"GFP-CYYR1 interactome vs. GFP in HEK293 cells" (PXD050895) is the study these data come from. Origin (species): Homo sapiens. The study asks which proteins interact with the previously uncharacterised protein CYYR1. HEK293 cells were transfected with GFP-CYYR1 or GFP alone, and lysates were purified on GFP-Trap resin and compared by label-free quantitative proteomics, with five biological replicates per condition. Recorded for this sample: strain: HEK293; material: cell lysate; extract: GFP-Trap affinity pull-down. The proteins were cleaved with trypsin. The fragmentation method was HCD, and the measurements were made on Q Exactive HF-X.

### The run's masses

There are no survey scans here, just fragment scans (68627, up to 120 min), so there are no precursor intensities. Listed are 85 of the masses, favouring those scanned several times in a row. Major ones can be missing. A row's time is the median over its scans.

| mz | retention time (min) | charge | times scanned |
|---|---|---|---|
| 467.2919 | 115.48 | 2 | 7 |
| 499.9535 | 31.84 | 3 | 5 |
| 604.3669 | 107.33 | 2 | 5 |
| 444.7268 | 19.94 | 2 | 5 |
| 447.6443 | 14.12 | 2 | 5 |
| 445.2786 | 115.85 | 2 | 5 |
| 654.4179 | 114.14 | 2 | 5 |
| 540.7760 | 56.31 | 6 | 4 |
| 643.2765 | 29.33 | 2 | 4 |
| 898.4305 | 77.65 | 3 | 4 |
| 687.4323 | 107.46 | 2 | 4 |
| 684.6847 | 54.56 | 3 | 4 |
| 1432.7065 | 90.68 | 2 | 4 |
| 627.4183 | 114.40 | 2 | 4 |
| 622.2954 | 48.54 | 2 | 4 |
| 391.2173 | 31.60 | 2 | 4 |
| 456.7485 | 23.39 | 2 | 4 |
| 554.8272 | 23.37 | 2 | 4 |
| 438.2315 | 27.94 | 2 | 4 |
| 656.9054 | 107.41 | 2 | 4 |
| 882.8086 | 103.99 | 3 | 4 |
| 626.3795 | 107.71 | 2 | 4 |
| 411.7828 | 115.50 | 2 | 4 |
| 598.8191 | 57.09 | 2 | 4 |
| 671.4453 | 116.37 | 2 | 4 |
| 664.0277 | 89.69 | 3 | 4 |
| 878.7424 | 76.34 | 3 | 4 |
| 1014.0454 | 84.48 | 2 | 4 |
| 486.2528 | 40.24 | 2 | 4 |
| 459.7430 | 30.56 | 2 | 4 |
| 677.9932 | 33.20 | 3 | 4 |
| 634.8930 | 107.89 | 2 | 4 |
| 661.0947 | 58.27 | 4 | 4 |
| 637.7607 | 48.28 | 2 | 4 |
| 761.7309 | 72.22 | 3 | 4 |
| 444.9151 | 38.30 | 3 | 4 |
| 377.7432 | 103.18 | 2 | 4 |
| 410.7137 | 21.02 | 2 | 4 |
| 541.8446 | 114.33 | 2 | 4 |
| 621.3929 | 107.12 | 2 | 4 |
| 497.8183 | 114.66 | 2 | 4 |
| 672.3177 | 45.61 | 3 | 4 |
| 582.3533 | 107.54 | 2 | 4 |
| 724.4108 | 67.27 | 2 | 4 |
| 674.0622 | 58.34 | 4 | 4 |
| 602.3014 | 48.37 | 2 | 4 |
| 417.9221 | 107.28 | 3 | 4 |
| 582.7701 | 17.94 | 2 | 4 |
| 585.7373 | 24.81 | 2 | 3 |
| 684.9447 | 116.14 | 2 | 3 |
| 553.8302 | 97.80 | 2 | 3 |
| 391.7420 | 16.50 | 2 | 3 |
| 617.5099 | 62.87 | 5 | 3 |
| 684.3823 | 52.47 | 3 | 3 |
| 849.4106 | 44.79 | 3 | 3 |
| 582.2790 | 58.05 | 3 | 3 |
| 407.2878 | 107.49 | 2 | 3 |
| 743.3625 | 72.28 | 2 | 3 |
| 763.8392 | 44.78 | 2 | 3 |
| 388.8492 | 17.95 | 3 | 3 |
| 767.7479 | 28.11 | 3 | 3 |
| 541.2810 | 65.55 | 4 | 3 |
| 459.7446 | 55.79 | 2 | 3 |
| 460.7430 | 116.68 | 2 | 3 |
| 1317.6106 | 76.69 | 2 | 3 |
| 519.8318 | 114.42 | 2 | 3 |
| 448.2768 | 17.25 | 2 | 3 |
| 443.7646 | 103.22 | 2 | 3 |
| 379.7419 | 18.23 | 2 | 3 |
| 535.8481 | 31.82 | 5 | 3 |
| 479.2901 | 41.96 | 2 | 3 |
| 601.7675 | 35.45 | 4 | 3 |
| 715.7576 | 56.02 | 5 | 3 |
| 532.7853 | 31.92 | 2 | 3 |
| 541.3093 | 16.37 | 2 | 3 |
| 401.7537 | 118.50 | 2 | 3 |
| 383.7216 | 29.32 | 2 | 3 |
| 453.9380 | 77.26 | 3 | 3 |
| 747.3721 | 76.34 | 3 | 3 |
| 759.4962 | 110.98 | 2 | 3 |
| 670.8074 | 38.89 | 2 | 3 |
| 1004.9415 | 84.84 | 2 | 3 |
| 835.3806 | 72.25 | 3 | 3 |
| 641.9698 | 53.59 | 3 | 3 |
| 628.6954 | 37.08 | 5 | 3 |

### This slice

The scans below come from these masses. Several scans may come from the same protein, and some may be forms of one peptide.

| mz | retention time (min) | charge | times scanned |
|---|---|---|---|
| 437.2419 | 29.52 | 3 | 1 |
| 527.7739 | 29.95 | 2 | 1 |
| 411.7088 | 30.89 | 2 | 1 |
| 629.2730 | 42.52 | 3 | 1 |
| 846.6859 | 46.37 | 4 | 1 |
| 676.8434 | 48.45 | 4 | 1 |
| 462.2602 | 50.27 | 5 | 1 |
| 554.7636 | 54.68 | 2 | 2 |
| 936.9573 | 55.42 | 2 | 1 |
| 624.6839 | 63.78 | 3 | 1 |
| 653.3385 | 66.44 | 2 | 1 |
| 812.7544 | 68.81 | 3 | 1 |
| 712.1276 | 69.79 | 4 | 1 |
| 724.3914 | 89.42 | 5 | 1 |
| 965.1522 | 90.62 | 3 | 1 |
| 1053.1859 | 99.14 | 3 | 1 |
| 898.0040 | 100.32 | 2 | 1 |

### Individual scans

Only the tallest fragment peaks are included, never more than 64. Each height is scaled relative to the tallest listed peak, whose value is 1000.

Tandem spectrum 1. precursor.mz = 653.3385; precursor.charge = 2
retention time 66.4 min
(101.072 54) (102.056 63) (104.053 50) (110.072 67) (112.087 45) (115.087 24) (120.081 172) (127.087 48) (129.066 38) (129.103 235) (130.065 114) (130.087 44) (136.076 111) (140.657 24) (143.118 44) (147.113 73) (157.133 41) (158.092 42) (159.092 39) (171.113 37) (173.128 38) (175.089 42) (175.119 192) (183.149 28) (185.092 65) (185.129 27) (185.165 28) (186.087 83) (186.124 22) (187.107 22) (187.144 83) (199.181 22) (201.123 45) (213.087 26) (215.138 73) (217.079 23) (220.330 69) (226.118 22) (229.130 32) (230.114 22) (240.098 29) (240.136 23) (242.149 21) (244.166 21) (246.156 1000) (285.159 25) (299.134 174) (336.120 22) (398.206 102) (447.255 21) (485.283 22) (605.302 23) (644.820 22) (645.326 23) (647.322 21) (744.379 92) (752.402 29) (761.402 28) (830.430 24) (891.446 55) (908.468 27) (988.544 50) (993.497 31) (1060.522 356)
Annotated peaks: R-NH3 immonium 112.087 | F immonium 120.081 | y1-NH3 158.092 | y1 175.119 | b2 185.092 | internal-AN 186.087 | y2-NH3 229.130 | y2 246.156 | b3 299.134 | b4 398.206 | precursor-NH3 2+ 644.820 | precursor-NH3 2+ isotope 645.326 | y5-NH3 647.322 | y6-NH3 744.379 | y6 761.402 | y7-NH3 891.446 | y7 908.468 | b9 1060.522
Ranked matches:
* [Acetyl]-AANVFPFRDAR	high, 99%
Source protein: Actin-related protein 5 (ACTR5, Q9H9F9)

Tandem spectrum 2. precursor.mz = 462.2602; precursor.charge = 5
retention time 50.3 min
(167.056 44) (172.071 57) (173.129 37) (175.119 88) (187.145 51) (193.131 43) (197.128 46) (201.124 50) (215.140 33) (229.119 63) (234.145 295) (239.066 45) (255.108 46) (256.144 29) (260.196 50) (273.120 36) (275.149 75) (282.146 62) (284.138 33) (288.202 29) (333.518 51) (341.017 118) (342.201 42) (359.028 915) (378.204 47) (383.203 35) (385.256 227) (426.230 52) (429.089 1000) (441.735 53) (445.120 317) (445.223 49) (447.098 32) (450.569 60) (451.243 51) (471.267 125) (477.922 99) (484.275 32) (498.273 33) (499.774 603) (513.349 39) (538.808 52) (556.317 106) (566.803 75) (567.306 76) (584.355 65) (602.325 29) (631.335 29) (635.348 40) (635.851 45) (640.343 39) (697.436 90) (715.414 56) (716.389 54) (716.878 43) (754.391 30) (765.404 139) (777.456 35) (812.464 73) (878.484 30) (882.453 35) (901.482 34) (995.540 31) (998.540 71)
Annotated peaks: y1 175.119 | y3 2+ 193.131 | y2 288.202 | b10 3+ 378.204 | y3 385.256 | b8 2+ 441.735 | b13 3+ 477.922 | b9 2+ 498.273 | y4 513.349 | y9 2+ 538.808 | b10 2+ 566.803 | b10 2+ isotope 567.306 | y6 777.456 | b8 882.453 | b9 995.540
Ranked matches:
* HAARELFGIHVAEVTYKPLR	fairly high, 90%
Source protein: Cytosolic iron-sulfur assembly component 3 (CIAO3, Q9H6Q4)
Probable second peptide in the scan: NGTLPWLRPDSK (3+), giving b2 172.071 | y2 234.145 | b3 273.120 | y5 602.325 | y7 901.482 | y8 998.540

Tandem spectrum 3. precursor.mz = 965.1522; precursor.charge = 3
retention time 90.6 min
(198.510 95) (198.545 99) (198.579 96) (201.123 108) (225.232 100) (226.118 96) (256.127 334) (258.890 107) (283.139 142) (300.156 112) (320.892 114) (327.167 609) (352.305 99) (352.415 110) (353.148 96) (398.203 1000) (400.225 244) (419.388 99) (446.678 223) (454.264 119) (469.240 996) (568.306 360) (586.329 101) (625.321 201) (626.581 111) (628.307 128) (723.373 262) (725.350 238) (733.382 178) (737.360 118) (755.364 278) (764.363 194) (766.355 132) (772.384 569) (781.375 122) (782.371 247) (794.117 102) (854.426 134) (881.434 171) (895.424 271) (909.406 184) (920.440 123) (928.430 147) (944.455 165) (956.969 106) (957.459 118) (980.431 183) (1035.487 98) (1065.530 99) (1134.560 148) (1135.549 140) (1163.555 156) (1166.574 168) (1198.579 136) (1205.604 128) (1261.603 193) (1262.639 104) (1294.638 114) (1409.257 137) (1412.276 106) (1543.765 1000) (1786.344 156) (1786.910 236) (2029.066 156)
Annotated peaks: -
Ranked matches: none found

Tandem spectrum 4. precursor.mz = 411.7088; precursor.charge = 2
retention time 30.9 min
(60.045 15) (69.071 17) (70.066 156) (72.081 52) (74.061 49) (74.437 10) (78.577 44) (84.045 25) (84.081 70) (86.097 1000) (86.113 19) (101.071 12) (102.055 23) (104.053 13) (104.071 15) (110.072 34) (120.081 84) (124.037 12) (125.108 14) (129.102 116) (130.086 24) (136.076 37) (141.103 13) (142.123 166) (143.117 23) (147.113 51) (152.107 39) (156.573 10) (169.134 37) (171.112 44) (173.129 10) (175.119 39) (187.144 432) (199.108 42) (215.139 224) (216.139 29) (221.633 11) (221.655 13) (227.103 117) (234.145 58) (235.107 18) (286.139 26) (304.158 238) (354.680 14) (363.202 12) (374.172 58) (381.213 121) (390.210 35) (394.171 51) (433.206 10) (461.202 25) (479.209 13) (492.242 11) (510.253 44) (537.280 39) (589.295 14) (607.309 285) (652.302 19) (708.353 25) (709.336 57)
Annotated peaks: S immonium 60.045 | L/I immonium 86.097 | F immonium 120.081 | a2 143.117 | b2 171.112 | y1 175.119 | b3 286.139 | y4 390.210 | b4 433.206 | y5 537.280 | y6 652.302 | y7 709.336
Ranked matches:
* LGDFGSAR	high, 99%
Source protein: Serine/threonine-protein kinase Nek3 (NEK3, P51956)

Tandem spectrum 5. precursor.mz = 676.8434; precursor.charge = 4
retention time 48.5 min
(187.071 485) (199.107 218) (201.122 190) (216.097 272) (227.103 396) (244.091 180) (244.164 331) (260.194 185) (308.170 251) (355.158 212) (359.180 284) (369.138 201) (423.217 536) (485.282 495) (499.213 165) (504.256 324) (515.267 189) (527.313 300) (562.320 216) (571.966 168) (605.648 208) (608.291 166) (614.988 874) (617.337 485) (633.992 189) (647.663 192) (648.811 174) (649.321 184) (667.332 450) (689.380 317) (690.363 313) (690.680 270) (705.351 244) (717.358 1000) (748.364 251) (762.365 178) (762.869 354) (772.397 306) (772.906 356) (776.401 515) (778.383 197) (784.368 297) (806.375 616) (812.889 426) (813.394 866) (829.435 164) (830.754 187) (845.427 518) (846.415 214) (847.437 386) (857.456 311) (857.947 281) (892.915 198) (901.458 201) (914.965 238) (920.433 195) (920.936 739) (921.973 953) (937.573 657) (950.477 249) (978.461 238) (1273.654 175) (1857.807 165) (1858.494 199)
Annotated peaks: b3 308.170 | y7 2+ 423.217 | y4 504.256 | y5 617.337 | y6 748.364 | a8 778.383 | b8 806.375 | y7 845.427 | y16 2+ 901.458 | y11 1273.654
Ranked matches:
* VAHPGSQEPPSESKPFLAPMISNQR	fairly high, 90%
Source protein: NADPH-dependent diflavin oxidoreductase 1 (NDOR1, Q9UHB4)

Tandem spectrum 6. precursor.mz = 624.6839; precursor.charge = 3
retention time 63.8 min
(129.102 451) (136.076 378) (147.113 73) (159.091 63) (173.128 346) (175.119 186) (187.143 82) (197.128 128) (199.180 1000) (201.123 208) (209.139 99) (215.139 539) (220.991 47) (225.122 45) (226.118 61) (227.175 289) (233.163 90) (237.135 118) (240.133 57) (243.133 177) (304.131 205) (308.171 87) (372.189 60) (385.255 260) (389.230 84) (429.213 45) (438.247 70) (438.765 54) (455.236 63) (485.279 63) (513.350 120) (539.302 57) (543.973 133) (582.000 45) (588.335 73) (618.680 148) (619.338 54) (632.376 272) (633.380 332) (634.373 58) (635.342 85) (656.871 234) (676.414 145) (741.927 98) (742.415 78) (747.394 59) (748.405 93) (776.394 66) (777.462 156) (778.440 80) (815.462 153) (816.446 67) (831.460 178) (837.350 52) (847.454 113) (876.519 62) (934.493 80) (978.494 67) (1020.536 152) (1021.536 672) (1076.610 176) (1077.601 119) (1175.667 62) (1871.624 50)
Against scan 2, the neutral mass is about 435.23 Da lighter. Shared peaks include that scan's y1, y3, y4 and y6.
Annotated peaks: Y immonium 136.076 | y1 175.119 | a2 215.139 | b2-H2O 225.122 | b2 243.133 | internal-GIH 308.171 | b3-H2O 372.189 | y3 385.255 | y6 2+ 389.230 | b4-H2O 429.213 | y7 2+ 438.765 | internal-FGIH 455.236 | y4 513.350 | y14 3+ 543.973 | y10 2+ 588.335 | precursor-H2O 3+ 618.680 | y11 2+ 656.871 | y5 676.414 | y13 2+ 741.927 | y6 777.462 | y14 2+ 815.462 | y7 876.519 | b9-H2O 978.494 | y9 1076.610 | y10 1175.667
Ranked matches:
* ELFGIHVAEVTYKPLR	high, 99%
Source protein: Cytosolic iron-sulfur assembly component 3 (CIAO3, Q9H6Q4)

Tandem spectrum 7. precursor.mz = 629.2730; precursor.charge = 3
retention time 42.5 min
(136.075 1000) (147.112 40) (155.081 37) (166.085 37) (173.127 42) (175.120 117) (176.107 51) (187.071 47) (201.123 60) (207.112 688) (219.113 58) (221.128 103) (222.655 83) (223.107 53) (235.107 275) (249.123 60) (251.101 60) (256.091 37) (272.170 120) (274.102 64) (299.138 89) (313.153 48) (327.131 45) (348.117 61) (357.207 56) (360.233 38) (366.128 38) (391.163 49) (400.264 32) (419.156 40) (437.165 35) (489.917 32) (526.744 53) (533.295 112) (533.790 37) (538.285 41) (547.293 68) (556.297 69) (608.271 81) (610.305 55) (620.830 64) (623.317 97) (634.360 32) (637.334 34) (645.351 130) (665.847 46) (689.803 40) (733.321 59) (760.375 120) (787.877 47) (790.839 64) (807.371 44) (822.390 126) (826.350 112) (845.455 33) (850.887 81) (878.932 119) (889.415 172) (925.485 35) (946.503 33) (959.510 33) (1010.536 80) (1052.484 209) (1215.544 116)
Annotated peaks: Y immonium 136.075 | y1 175.120 | internal-AD 187.071 | a2 207.112 | internal-SY-CO 223.107 | b2 235.107 | internal-SY 251.101 | internal-ADS-H2O 256.091 | y2 272.170 | internal-ADS 274.102 | internal-YY-CO 299.138 | internal-YY 327.131 | internal-DSY-H2O 348.117 | internal-DSY 366.128 | y3 400.264 | internal-YADS 437.165 | y9 2+ 526.744 | y10 2+ 608.271 | y6 645.351 | y11 2+ 689.803 | y12 2+ 733.321 | y7 760.375 | y13 2+ 790.839 | y14 2+ 826.350 | y8 889.415 | y9 1052.484 | y10 1215.544
Ranked matches:
* AYADSYYYEDGGMKPR	high, 99%
Source protein: Coiled-coil domain-containing protein 50 (CCDC50, Q8IVM0)

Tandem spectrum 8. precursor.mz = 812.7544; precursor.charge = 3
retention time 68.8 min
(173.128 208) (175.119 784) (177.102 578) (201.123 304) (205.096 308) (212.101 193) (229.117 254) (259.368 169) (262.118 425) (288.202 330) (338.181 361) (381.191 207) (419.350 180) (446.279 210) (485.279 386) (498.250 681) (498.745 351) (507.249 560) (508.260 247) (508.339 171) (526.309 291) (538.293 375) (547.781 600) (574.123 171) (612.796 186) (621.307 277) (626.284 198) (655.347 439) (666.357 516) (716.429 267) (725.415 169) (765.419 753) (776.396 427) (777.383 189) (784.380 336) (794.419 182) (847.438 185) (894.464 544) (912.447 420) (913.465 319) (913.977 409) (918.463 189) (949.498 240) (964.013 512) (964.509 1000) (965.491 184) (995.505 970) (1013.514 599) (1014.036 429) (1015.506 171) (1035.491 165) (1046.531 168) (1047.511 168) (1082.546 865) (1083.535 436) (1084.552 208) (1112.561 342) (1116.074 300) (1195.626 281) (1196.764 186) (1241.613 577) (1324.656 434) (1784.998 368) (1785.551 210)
Annotated peaks: internal-TV-CO 173.128 | y1 175.119 | internal-TV 201.123 | internal-VE 229.117 | y2 338.181 | b8-H2O 2+ 498.250 | b8-NH3 2+ 498.745 | b8 2+ 507.249 | b4 526.309 | y4 538.293 | b9-H2O 2+ 547.781 | b10-NH3 2+ 612.796 | b10 2+ 621.307 | b5 655.347 | y5 666.357 | y6 765.419 | b6 784.380 | y7 894.464 | b7 912.447 | y8 995.505 | b8 1013.514 | y9 1082.546 | b9 1112.561 | y10 1195.626 | b10 1241.613 | y11 1324.656
Ranked matches:
* RQQLEEQTVELSTEVQSLYR	fairly high, 90%
Source protein: DNA repair protein RAD50 (RAD50, Q92878)

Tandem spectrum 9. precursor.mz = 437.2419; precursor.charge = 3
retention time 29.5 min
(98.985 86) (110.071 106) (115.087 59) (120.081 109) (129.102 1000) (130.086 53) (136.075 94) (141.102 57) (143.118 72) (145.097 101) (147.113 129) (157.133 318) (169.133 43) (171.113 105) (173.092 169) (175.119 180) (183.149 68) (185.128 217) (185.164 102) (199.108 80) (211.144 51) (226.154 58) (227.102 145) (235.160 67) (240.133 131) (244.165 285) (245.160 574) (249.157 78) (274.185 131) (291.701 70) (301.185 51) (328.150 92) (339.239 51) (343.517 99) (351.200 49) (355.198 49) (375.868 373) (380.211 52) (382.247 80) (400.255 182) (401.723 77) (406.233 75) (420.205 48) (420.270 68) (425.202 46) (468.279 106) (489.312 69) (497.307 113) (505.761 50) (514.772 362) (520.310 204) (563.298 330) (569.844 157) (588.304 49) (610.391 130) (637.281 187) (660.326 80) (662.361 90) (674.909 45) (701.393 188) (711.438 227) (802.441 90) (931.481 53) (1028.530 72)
Annotated peaks: a2 157.133 | y1 175.119 | b2 185.128 | y4 2+ 245.160 | y2 274.185 | internal-PET 328.150 | y9 3+ 343.517 | y6 2+ 351.200 | y10 3+ 375.868 | y7 2+ 401.723 | internal-PPET 425.202 | y4 489.312 | y9-H2O 2+ 505.761 | y9 2+ 514.772 | y10 2+ 563.298 | internal-PPETPD 637.281 | y6 701.393 | y7 802.441 | y8 931.481 | y9 1028.530
Ranked matches:
* IAPPETPDSKVR	high, 99%
Source protein: Insulin-like growth factor 2 mRNA-binding protein 1 (IGF2BP1, Q9NZI8)
Probable second peptide in the scan: ATKVPLVAEKPLKEPK (4+), giving y1 147.113 | b2 173.092 | y2 244.165 | b3 301.185 | b4 400.255 | b5 497.307 | b6 610.391 | y6 711.438

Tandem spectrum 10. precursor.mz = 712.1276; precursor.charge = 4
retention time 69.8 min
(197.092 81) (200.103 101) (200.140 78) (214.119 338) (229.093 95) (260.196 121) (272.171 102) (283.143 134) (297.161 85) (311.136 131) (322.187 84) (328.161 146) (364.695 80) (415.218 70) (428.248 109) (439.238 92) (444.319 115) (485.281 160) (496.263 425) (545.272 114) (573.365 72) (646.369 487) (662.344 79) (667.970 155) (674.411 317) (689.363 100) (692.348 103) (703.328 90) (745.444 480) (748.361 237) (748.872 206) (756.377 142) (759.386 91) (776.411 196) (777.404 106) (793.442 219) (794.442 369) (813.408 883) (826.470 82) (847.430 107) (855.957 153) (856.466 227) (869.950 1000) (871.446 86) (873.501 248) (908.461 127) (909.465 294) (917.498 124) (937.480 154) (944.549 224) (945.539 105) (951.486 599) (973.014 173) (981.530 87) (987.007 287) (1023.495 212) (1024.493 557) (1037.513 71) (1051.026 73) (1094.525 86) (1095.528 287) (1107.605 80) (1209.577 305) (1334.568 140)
Annotated peaks: internal-AQ 200.103 | y2 260.196 | b7 2+ 297.161 | internal-TEAL 415.218 | y8-H2O 2+ 428.248 | b5 439.238 | y4 444.319 | internal-SQRL 485.281 | b6 496.263 | y5 573.365 | y6 674.411 | b13 2+ 692.348 | y7 745.444 | b8 756.377 | b15 2+ 813.408 | y8-NH3 856.466 | b16 2+ 869.950 | y8 873.501 | y16 2+ 917.498 | y9 944.549 | b17 2+ 951.486 | y17-NH3 2+ 973.014 | y17 2+ 981.530 | b18 2+ 987.007 | b19 2+ 1051.026 | y10 1107.605 | b12-H2O 1209.577
Ranked matches:
* RGGPAGPYQQSQRLELYAQATEALLK	high, 99%
Source protein: Nondiscriminating glutamyl-tRNA synthetase EARS2, mitochondrial (EARS2, Q5JPH6)
Probable second peptide in the scan: VNNADDFPNLFR (2+), giving b2 214.119 | y2 322.187 | b3 328.161 | y5 646.369 | y7 908.461 | y8 1023.495 | y9 1094.525

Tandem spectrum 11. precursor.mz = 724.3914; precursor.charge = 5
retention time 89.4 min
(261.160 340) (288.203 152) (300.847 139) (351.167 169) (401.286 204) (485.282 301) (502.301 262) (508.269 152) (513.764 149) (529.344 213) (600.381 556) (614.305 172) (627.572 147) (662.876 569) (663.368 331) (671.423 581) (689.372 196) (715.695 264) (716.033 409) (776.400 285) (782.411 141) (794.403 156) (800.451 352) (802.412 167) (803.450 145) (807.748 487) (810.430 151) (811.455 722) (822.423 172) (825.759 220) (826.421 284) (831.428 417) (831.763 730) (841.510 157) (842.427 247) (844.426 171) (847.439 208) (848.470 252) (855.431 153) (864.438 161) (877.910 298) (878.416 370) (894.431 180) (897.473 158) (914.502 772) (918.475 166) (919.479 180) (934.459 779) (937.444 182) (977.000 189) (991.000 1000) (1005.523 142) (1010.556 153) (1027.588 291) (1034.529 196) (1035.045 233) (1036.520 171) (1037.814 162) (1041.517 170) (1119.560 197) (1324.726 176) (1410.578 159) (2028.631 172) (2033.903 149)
Annotated peaks: y2 288.203 | y3 401.286 | y4 529.344 | y5 600.381 | y6 671.423 | y7 800.451 | b23 3+ 807.748 | b24 3+ 831.428 | b24 3+ isotope 831.763 | b8 842.427 | y8-NH3 897.473 | y8 914.502 | y9-NH3 1010.556 | y9 1027.588
Ranked matches:
* ANQTKEGLPVALDKHILGFDTGDAVLNEAAQILR	fairly high, 90%
Source protein: RNA transcription, translation and transport factor protein (RTRAF, Q9Y224)

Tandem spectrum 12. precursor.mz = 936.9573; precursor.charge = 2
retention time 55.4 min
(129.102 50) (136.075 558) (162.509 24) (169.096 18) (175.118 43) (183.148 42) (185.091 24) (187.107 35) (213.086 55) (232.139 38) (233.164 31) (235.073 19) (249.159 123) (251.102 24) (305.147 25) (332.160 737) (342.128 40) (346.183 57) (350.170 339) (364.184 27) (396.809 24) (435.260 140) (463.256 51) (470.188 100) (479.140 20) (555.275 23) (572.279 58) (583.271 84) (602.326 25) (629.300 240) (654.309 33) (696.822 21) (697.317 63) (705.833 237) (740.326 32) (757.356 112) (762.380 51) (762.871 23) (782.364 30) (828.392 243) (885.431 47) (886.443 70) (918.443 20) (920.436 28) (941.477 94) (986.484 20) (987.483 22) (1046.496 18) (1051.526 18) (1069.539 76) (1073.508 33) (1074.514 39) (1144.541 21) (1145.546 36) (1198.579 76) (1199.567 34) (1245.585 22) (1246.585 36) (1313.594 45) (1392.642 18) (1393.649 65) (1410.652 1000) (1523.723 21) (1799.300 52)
Annotated peaks: Y immonium 136.075 | b2-H2O 169.096 | y1 175.118 | internal-PD-CO 185.091 | b2 187.107 | internal-PD 213.086 | y2 232.139 | internal-SY 251.102 | b3-H2O 332.160 | internal-PDE 342.128 | y3 346.183 | b3 350.170 | internal-SYI 364.184 | a4 435.260 | b4 463.256 | internal-PDEQ 470.188 | y5 572.279 | internal-PDEQI 583.271 | y6 629.300 | internal-PDEQIA 654.309 | y13-H2O 2+ 696.822 | y13-NH3 2+ 697.317 | y13 2+ 705.833 | y7-NH3 740.326 | y7 757.356 | y14 2+ 762.380 | y8 828.392 | y9 941.477 | y10-H2O 1051.526 | y10 1069.539 | y11 1198.579 | y12 1313.594 | y13-H2O 1392.642 | y13-NH3 1393.649 | y13 1410.652 | y14 1523.723
Ranked matches:
* VSYIPDEQIAQGPENGR	high, 99%
Source protein: Insulin-like growth factor 2 mRNA-binding protein 1 (IGF2BP1, Q9NZI8)

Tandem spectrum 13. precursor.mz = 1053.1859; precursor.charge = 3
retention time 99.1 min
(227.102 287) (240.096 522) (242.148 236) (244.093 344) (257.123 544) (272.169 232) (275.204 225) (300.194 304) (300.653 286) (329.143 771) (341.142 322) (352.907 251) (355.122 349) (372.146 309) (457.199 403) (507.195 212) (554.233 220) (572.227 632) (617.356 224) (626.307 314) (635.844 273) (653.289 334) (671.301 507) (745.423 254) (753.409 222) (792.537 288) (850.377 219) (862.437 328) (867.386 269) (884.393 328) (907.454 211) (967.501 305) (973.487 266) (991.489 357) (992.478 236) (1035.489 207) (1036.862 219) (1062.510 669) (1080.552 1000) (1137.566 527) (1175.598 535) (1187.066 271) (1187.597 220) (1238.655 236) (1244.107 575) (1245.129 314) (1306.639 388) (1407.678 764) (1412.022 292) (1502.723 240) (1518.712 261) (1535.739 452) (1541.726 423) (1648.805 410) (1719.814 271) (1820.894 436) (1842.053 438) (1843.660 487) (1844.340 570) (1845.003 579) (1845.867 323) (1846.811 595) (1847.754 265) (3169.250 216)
Annotated peaks: internal-PE 227.102 | internal-LQ 242.148 | internal-QQ 257.123 | y2 275.204 | b3 329.143 | internal-NPE 341.142 | internal-QQD 372.146 | b4 457.199 | b5 572.227 | b6-H2O 653.289 | b6 671.301 | y7 862.437 | b8-NH3 867.386 | b8 884.393 | y17 2+ 967.501 | y8 991.489 | y9 1062.510 | y19 2+ 1080.552 | y20 2+ 1137.566 | y10 1175.598 | y22 2+ 1244.107 | y11 1306.639 | y12 1407.678 | y13-NH3 1518.712 | y13 1535.739 | y14 1648.805 | y16 1820.894
Ranked matches:
* AEQQDVNVNPEITALQTMLAECQENLKK	high, 99%
Source protein: Centrosomal protein of 44 kDa (CEP44, Q9C0F1)

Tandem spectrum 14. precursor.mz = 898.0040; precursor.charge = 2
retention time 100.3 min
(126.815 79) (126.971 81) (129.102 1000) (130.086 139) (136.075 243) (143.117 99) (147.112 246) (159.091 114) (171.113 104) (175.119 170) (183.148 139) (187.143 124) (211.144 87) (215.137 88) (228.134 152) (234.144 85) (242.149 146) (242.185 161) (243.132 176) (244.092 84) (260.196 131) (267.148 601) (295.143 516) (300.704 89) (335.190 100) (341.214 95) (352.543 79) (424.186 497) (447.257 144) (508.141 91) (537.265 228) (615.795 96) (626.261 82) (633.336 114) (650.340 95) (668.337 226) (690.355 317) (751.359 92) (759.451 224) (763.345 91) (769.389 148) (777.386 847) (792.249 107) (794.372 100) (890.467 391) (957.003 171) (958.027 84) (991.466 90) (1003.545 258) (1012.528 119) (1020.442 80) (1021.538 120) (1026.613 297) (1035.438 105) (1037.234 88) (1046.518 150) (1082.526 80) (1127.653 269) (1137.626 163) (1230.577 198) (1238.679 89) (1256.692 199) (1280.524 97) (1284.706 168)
Annotated peaks: y1-H2O 129.102 | y1-NH3 130.086 | y1 147.112 | W immonium 159.091 | y2-H2O 242.185 | y2 260.196 | b5-H2O 650.340 | b5 668.337 | b6-H2O 751.359 | b6 769.389 | y9 1026.613 | b9 1082.526 | y10 1127.653 | y11-H2O 1238.679 | y11 1256.692
Ranked matches:
* [Gln->pyro-Glu]-QWLKETPDTLLNILK	fairly high, 90%
Source protein: Serine/threonine-protein kinase Nek3 (NEK3, P51956)
Probable second peptide in the scan: FFELIQGTEIDIFSYKPTLLTSK (3+), giving y2 234.144 | b2 295.143 | y3 335.190 | b3 424.186 | b4 537.265 | y11 1284.706

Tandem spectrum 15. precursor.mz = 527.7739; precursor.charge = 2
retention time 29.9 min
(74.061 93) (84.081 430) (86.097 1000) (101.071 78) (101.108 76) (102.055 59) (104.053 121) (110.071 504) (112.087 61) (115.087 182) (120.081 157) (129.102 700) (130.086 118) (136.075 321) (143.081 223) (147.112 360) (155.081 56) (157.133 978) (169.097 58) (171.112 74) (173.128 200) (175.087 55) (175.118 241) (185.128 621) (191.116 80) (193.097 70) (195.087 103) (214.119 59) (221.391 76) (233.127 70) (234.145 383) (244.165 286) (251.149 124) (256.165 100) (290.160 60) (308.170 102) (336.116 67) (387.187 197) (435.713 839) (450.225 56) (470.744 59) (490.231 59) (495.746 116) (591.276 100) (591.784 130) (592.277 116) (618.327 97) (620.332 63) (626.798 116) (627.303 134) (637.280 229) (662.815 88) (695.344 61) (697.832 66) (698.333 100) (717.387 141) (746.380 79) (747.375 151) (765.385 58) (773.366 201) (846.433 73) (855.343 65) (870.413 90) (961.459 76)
Against scan 9, the neutral mass is about 255.17 Da lighter. The peaks in common include scan 9's b2. Shifted by that mass, divided by the ion's charge: that scan's y4 to 234.145 (y2 here), y9 to 773.366 (y7 here), y9 2+ to 387.187 (y7 2+ here), y10 2+ to 435.713 (y8 2+ here).
Annotated peaks: T immonium 74.061 | K-NH3 immonium 84.081 | L/I immonium 86.097 | K immonium 101.108 | E immonium 102.055 | y1-H2O 129.102 | y1-NH3 130.086 | y1 147.112 | a2 157.133 | internal-AP 169.097 | b2 185.128 | y2 234.145 | y7 2+ 387.187 | y8 2+ 435.713 | internal-PPETPD 637.280 | y7 773.366 | y8 870.413
Ranked matches:
* IAPPETPDSK	fairly high, 90%
Source protein: Insulin-like growth factor 2 mRNA-binding protein 1 (IGF2BP1, Q9NZI8)

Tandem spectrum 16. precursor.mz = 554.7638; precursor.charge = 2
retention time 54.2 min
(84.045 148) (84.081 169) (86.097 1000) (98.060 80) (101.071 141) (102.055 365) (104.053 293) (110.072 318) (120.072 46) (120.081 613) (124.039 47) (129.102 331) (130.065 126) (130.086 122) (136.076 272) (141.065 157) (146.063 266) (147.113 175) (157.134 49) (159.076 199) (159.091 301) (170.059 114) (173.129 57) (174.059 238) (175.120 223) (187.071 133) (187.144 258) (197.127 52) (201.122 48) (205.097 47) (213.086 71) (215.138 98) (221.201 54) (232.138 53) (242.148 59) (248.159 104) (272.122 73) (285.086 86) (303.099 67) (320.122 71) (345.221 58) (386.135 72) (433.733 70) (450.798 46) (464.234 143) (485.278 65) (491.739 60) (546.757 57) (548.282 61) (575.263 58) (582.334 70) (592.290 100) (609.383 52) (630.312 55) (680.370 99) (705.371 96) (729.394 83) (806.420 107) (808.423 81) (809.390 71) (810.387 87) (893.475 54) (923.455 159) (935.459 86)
Annotated peaks: E-H2O immonium 84.045 | K-NH3 immonium 84.081 | L/I immonium 86.097 | Q immonium 101.071 | E immonium 102.055 | M immonium 104.053 | y1-H2O 129.102 | y1-NH3 130.086 | a1 146.063 | y1 147.113 | b1 174.059 | y2 248.159 | b2-H2O 285.086 | b2 303.099 | b3-H2O 386.135 | y4 464.234 | y5-NH3 575.263 | y5 592.290 | y6 705.371 | y7 806.420 | y8 935.459
Ranked matches:
* [Acetyl]-METLQSETK	high, 99%
Source protein: Cell cycle regulator of non-homologous end joining (CYREN, Q9BWK5)

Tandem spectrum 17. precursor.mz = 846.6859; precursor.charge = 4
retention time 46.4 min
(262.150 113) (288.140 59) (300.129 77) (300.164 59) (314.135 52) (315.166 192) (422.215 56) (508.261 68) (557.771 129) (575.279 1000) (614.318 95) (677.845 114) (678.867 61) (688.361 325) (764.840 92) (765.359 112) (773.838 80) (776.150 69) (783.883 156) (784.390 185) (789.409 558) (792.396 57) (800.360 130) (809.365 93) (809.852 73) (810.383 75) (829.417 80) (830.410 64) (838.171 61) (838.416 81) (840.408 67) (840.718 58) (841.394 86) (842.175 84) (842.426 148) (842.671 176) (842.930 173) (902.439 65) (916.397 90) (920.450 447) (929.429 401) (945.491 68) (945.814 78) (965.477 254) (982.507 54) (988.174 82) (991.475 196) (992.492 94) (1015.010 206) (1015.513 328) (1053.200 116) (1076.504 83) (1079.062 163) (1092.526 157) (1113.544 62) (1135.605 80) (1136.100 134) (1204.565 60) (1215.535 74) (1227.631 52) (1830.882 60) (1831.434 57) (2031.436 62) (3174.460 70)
Annotated peaks: b4 422.215 | b10 2+ 557.771 | b11 2+ 614.318 | y12 2+ 677.845 | y14 2+ 783.883 | y14 2+ isotope 784.390 | b7 792.396 | precursor-H2O 4+ 842.175 | precursor-NH3 4+ 842.426 | precursor-NH3 4+ isotope 842.671 | y25 3+ 945.491 | y17 2+ 965.477 | y26 3+ 988.174 | y18 2+ 1015.010 | b18 2+ 1015.513 | y19 2+ 1079.062 | y20 2+ 1135.605 | y20 2+ isotope 1136.100 | b11 1227.631
Ranked matches:
* LNGHQLENHALKVSYIPDEQIAQGPENGRR	fairly high, 90%
Source protein: Insulin-like growth factor 2 mRNA-binding protein 1 (IGF2BP1, Q9NZI8)
Probable second peptide in the scan: IKDDGPSQSESATETAMTLPSESR (3+), giving y2 262.150 | y5 575.279 | y6 688.361 | y7 789.409 | y8 920.450

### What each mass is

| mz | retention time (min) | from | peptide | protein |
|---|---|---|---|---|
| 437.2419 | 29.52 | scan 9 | IAPPETPDSKVR | IGF2BP1 |
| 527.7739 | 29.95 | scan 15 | IAPPETPDSK | IGF2BP1 |
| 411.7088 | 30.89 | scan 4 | LGDFGSAR | NEK3 |
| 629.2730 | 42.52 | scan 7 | AYADSYYYEDGGMKPR | CCDC50 |
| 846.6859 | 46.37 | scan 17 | LNGHQLENHALKVSYIPDEQIAQGPENGRR | IGF2BP1 |
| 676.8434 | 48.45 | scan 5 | VAHPGSQEPPSESKPFLAPMISNQR | NDOR1 |
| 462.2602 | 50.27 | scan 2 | HAARELFGIHVAEVTYKPLR | CIAO3 |
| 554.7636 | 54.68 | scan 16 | [Acetyl]-METLQSETK | CYREN |
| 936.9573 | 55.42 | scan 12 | VSYIPDEQIAQGPENGR | IGF2BP1 |
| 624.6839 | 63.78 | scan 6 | ELFGIHVAEVTYKPLR | CIAO3 |
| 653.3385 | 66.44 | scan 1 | [Acetyl]-AANVFPFRDAR | ACTR5 |
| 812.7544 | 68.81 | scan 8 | RQQLEEQTVELSTEVQSLYR | RAD50 |
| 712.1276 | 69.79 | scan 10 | RGGPAGPYQQSQRLELYAQATEALLK | EARS2 |
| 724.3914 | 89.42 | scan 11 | ANQTKEGLPVALDKHILGFDTGDAVLNEAAQILR | RTRAF |
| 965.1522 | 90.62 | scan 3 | unknown | - |
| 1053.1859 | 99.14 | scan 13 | AEQQDVNVNPEITALQTMLAECQENLKK | CEP44 |
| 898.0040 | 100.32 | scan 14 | [Gln->pyro-Glu]-QWLKETPDTLLNILK | NEK3 |

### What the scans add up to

- Scans 2 and 6: 2 peptides of Cytosolic iron-sulfur assembly component 3 (CIAO3, Q9H6Q4). These scans cover residues 326-345 of its 476 residues.
- Scans 4 and 14: 2 peptides of Serine/threonine-protein kinase Nek3 (NEK3, P51956). These scans cover residues 143-150 and 406-420 of its 506 residues.
- Scans 9, 12, 15 and 17: 4 peptides of Insulin-like growth factor 2 mRNA-binding protein 1 (IGF2BP1, Q9NZI8). These scans cover residues 139-168 and 441-452 of its 577 residues.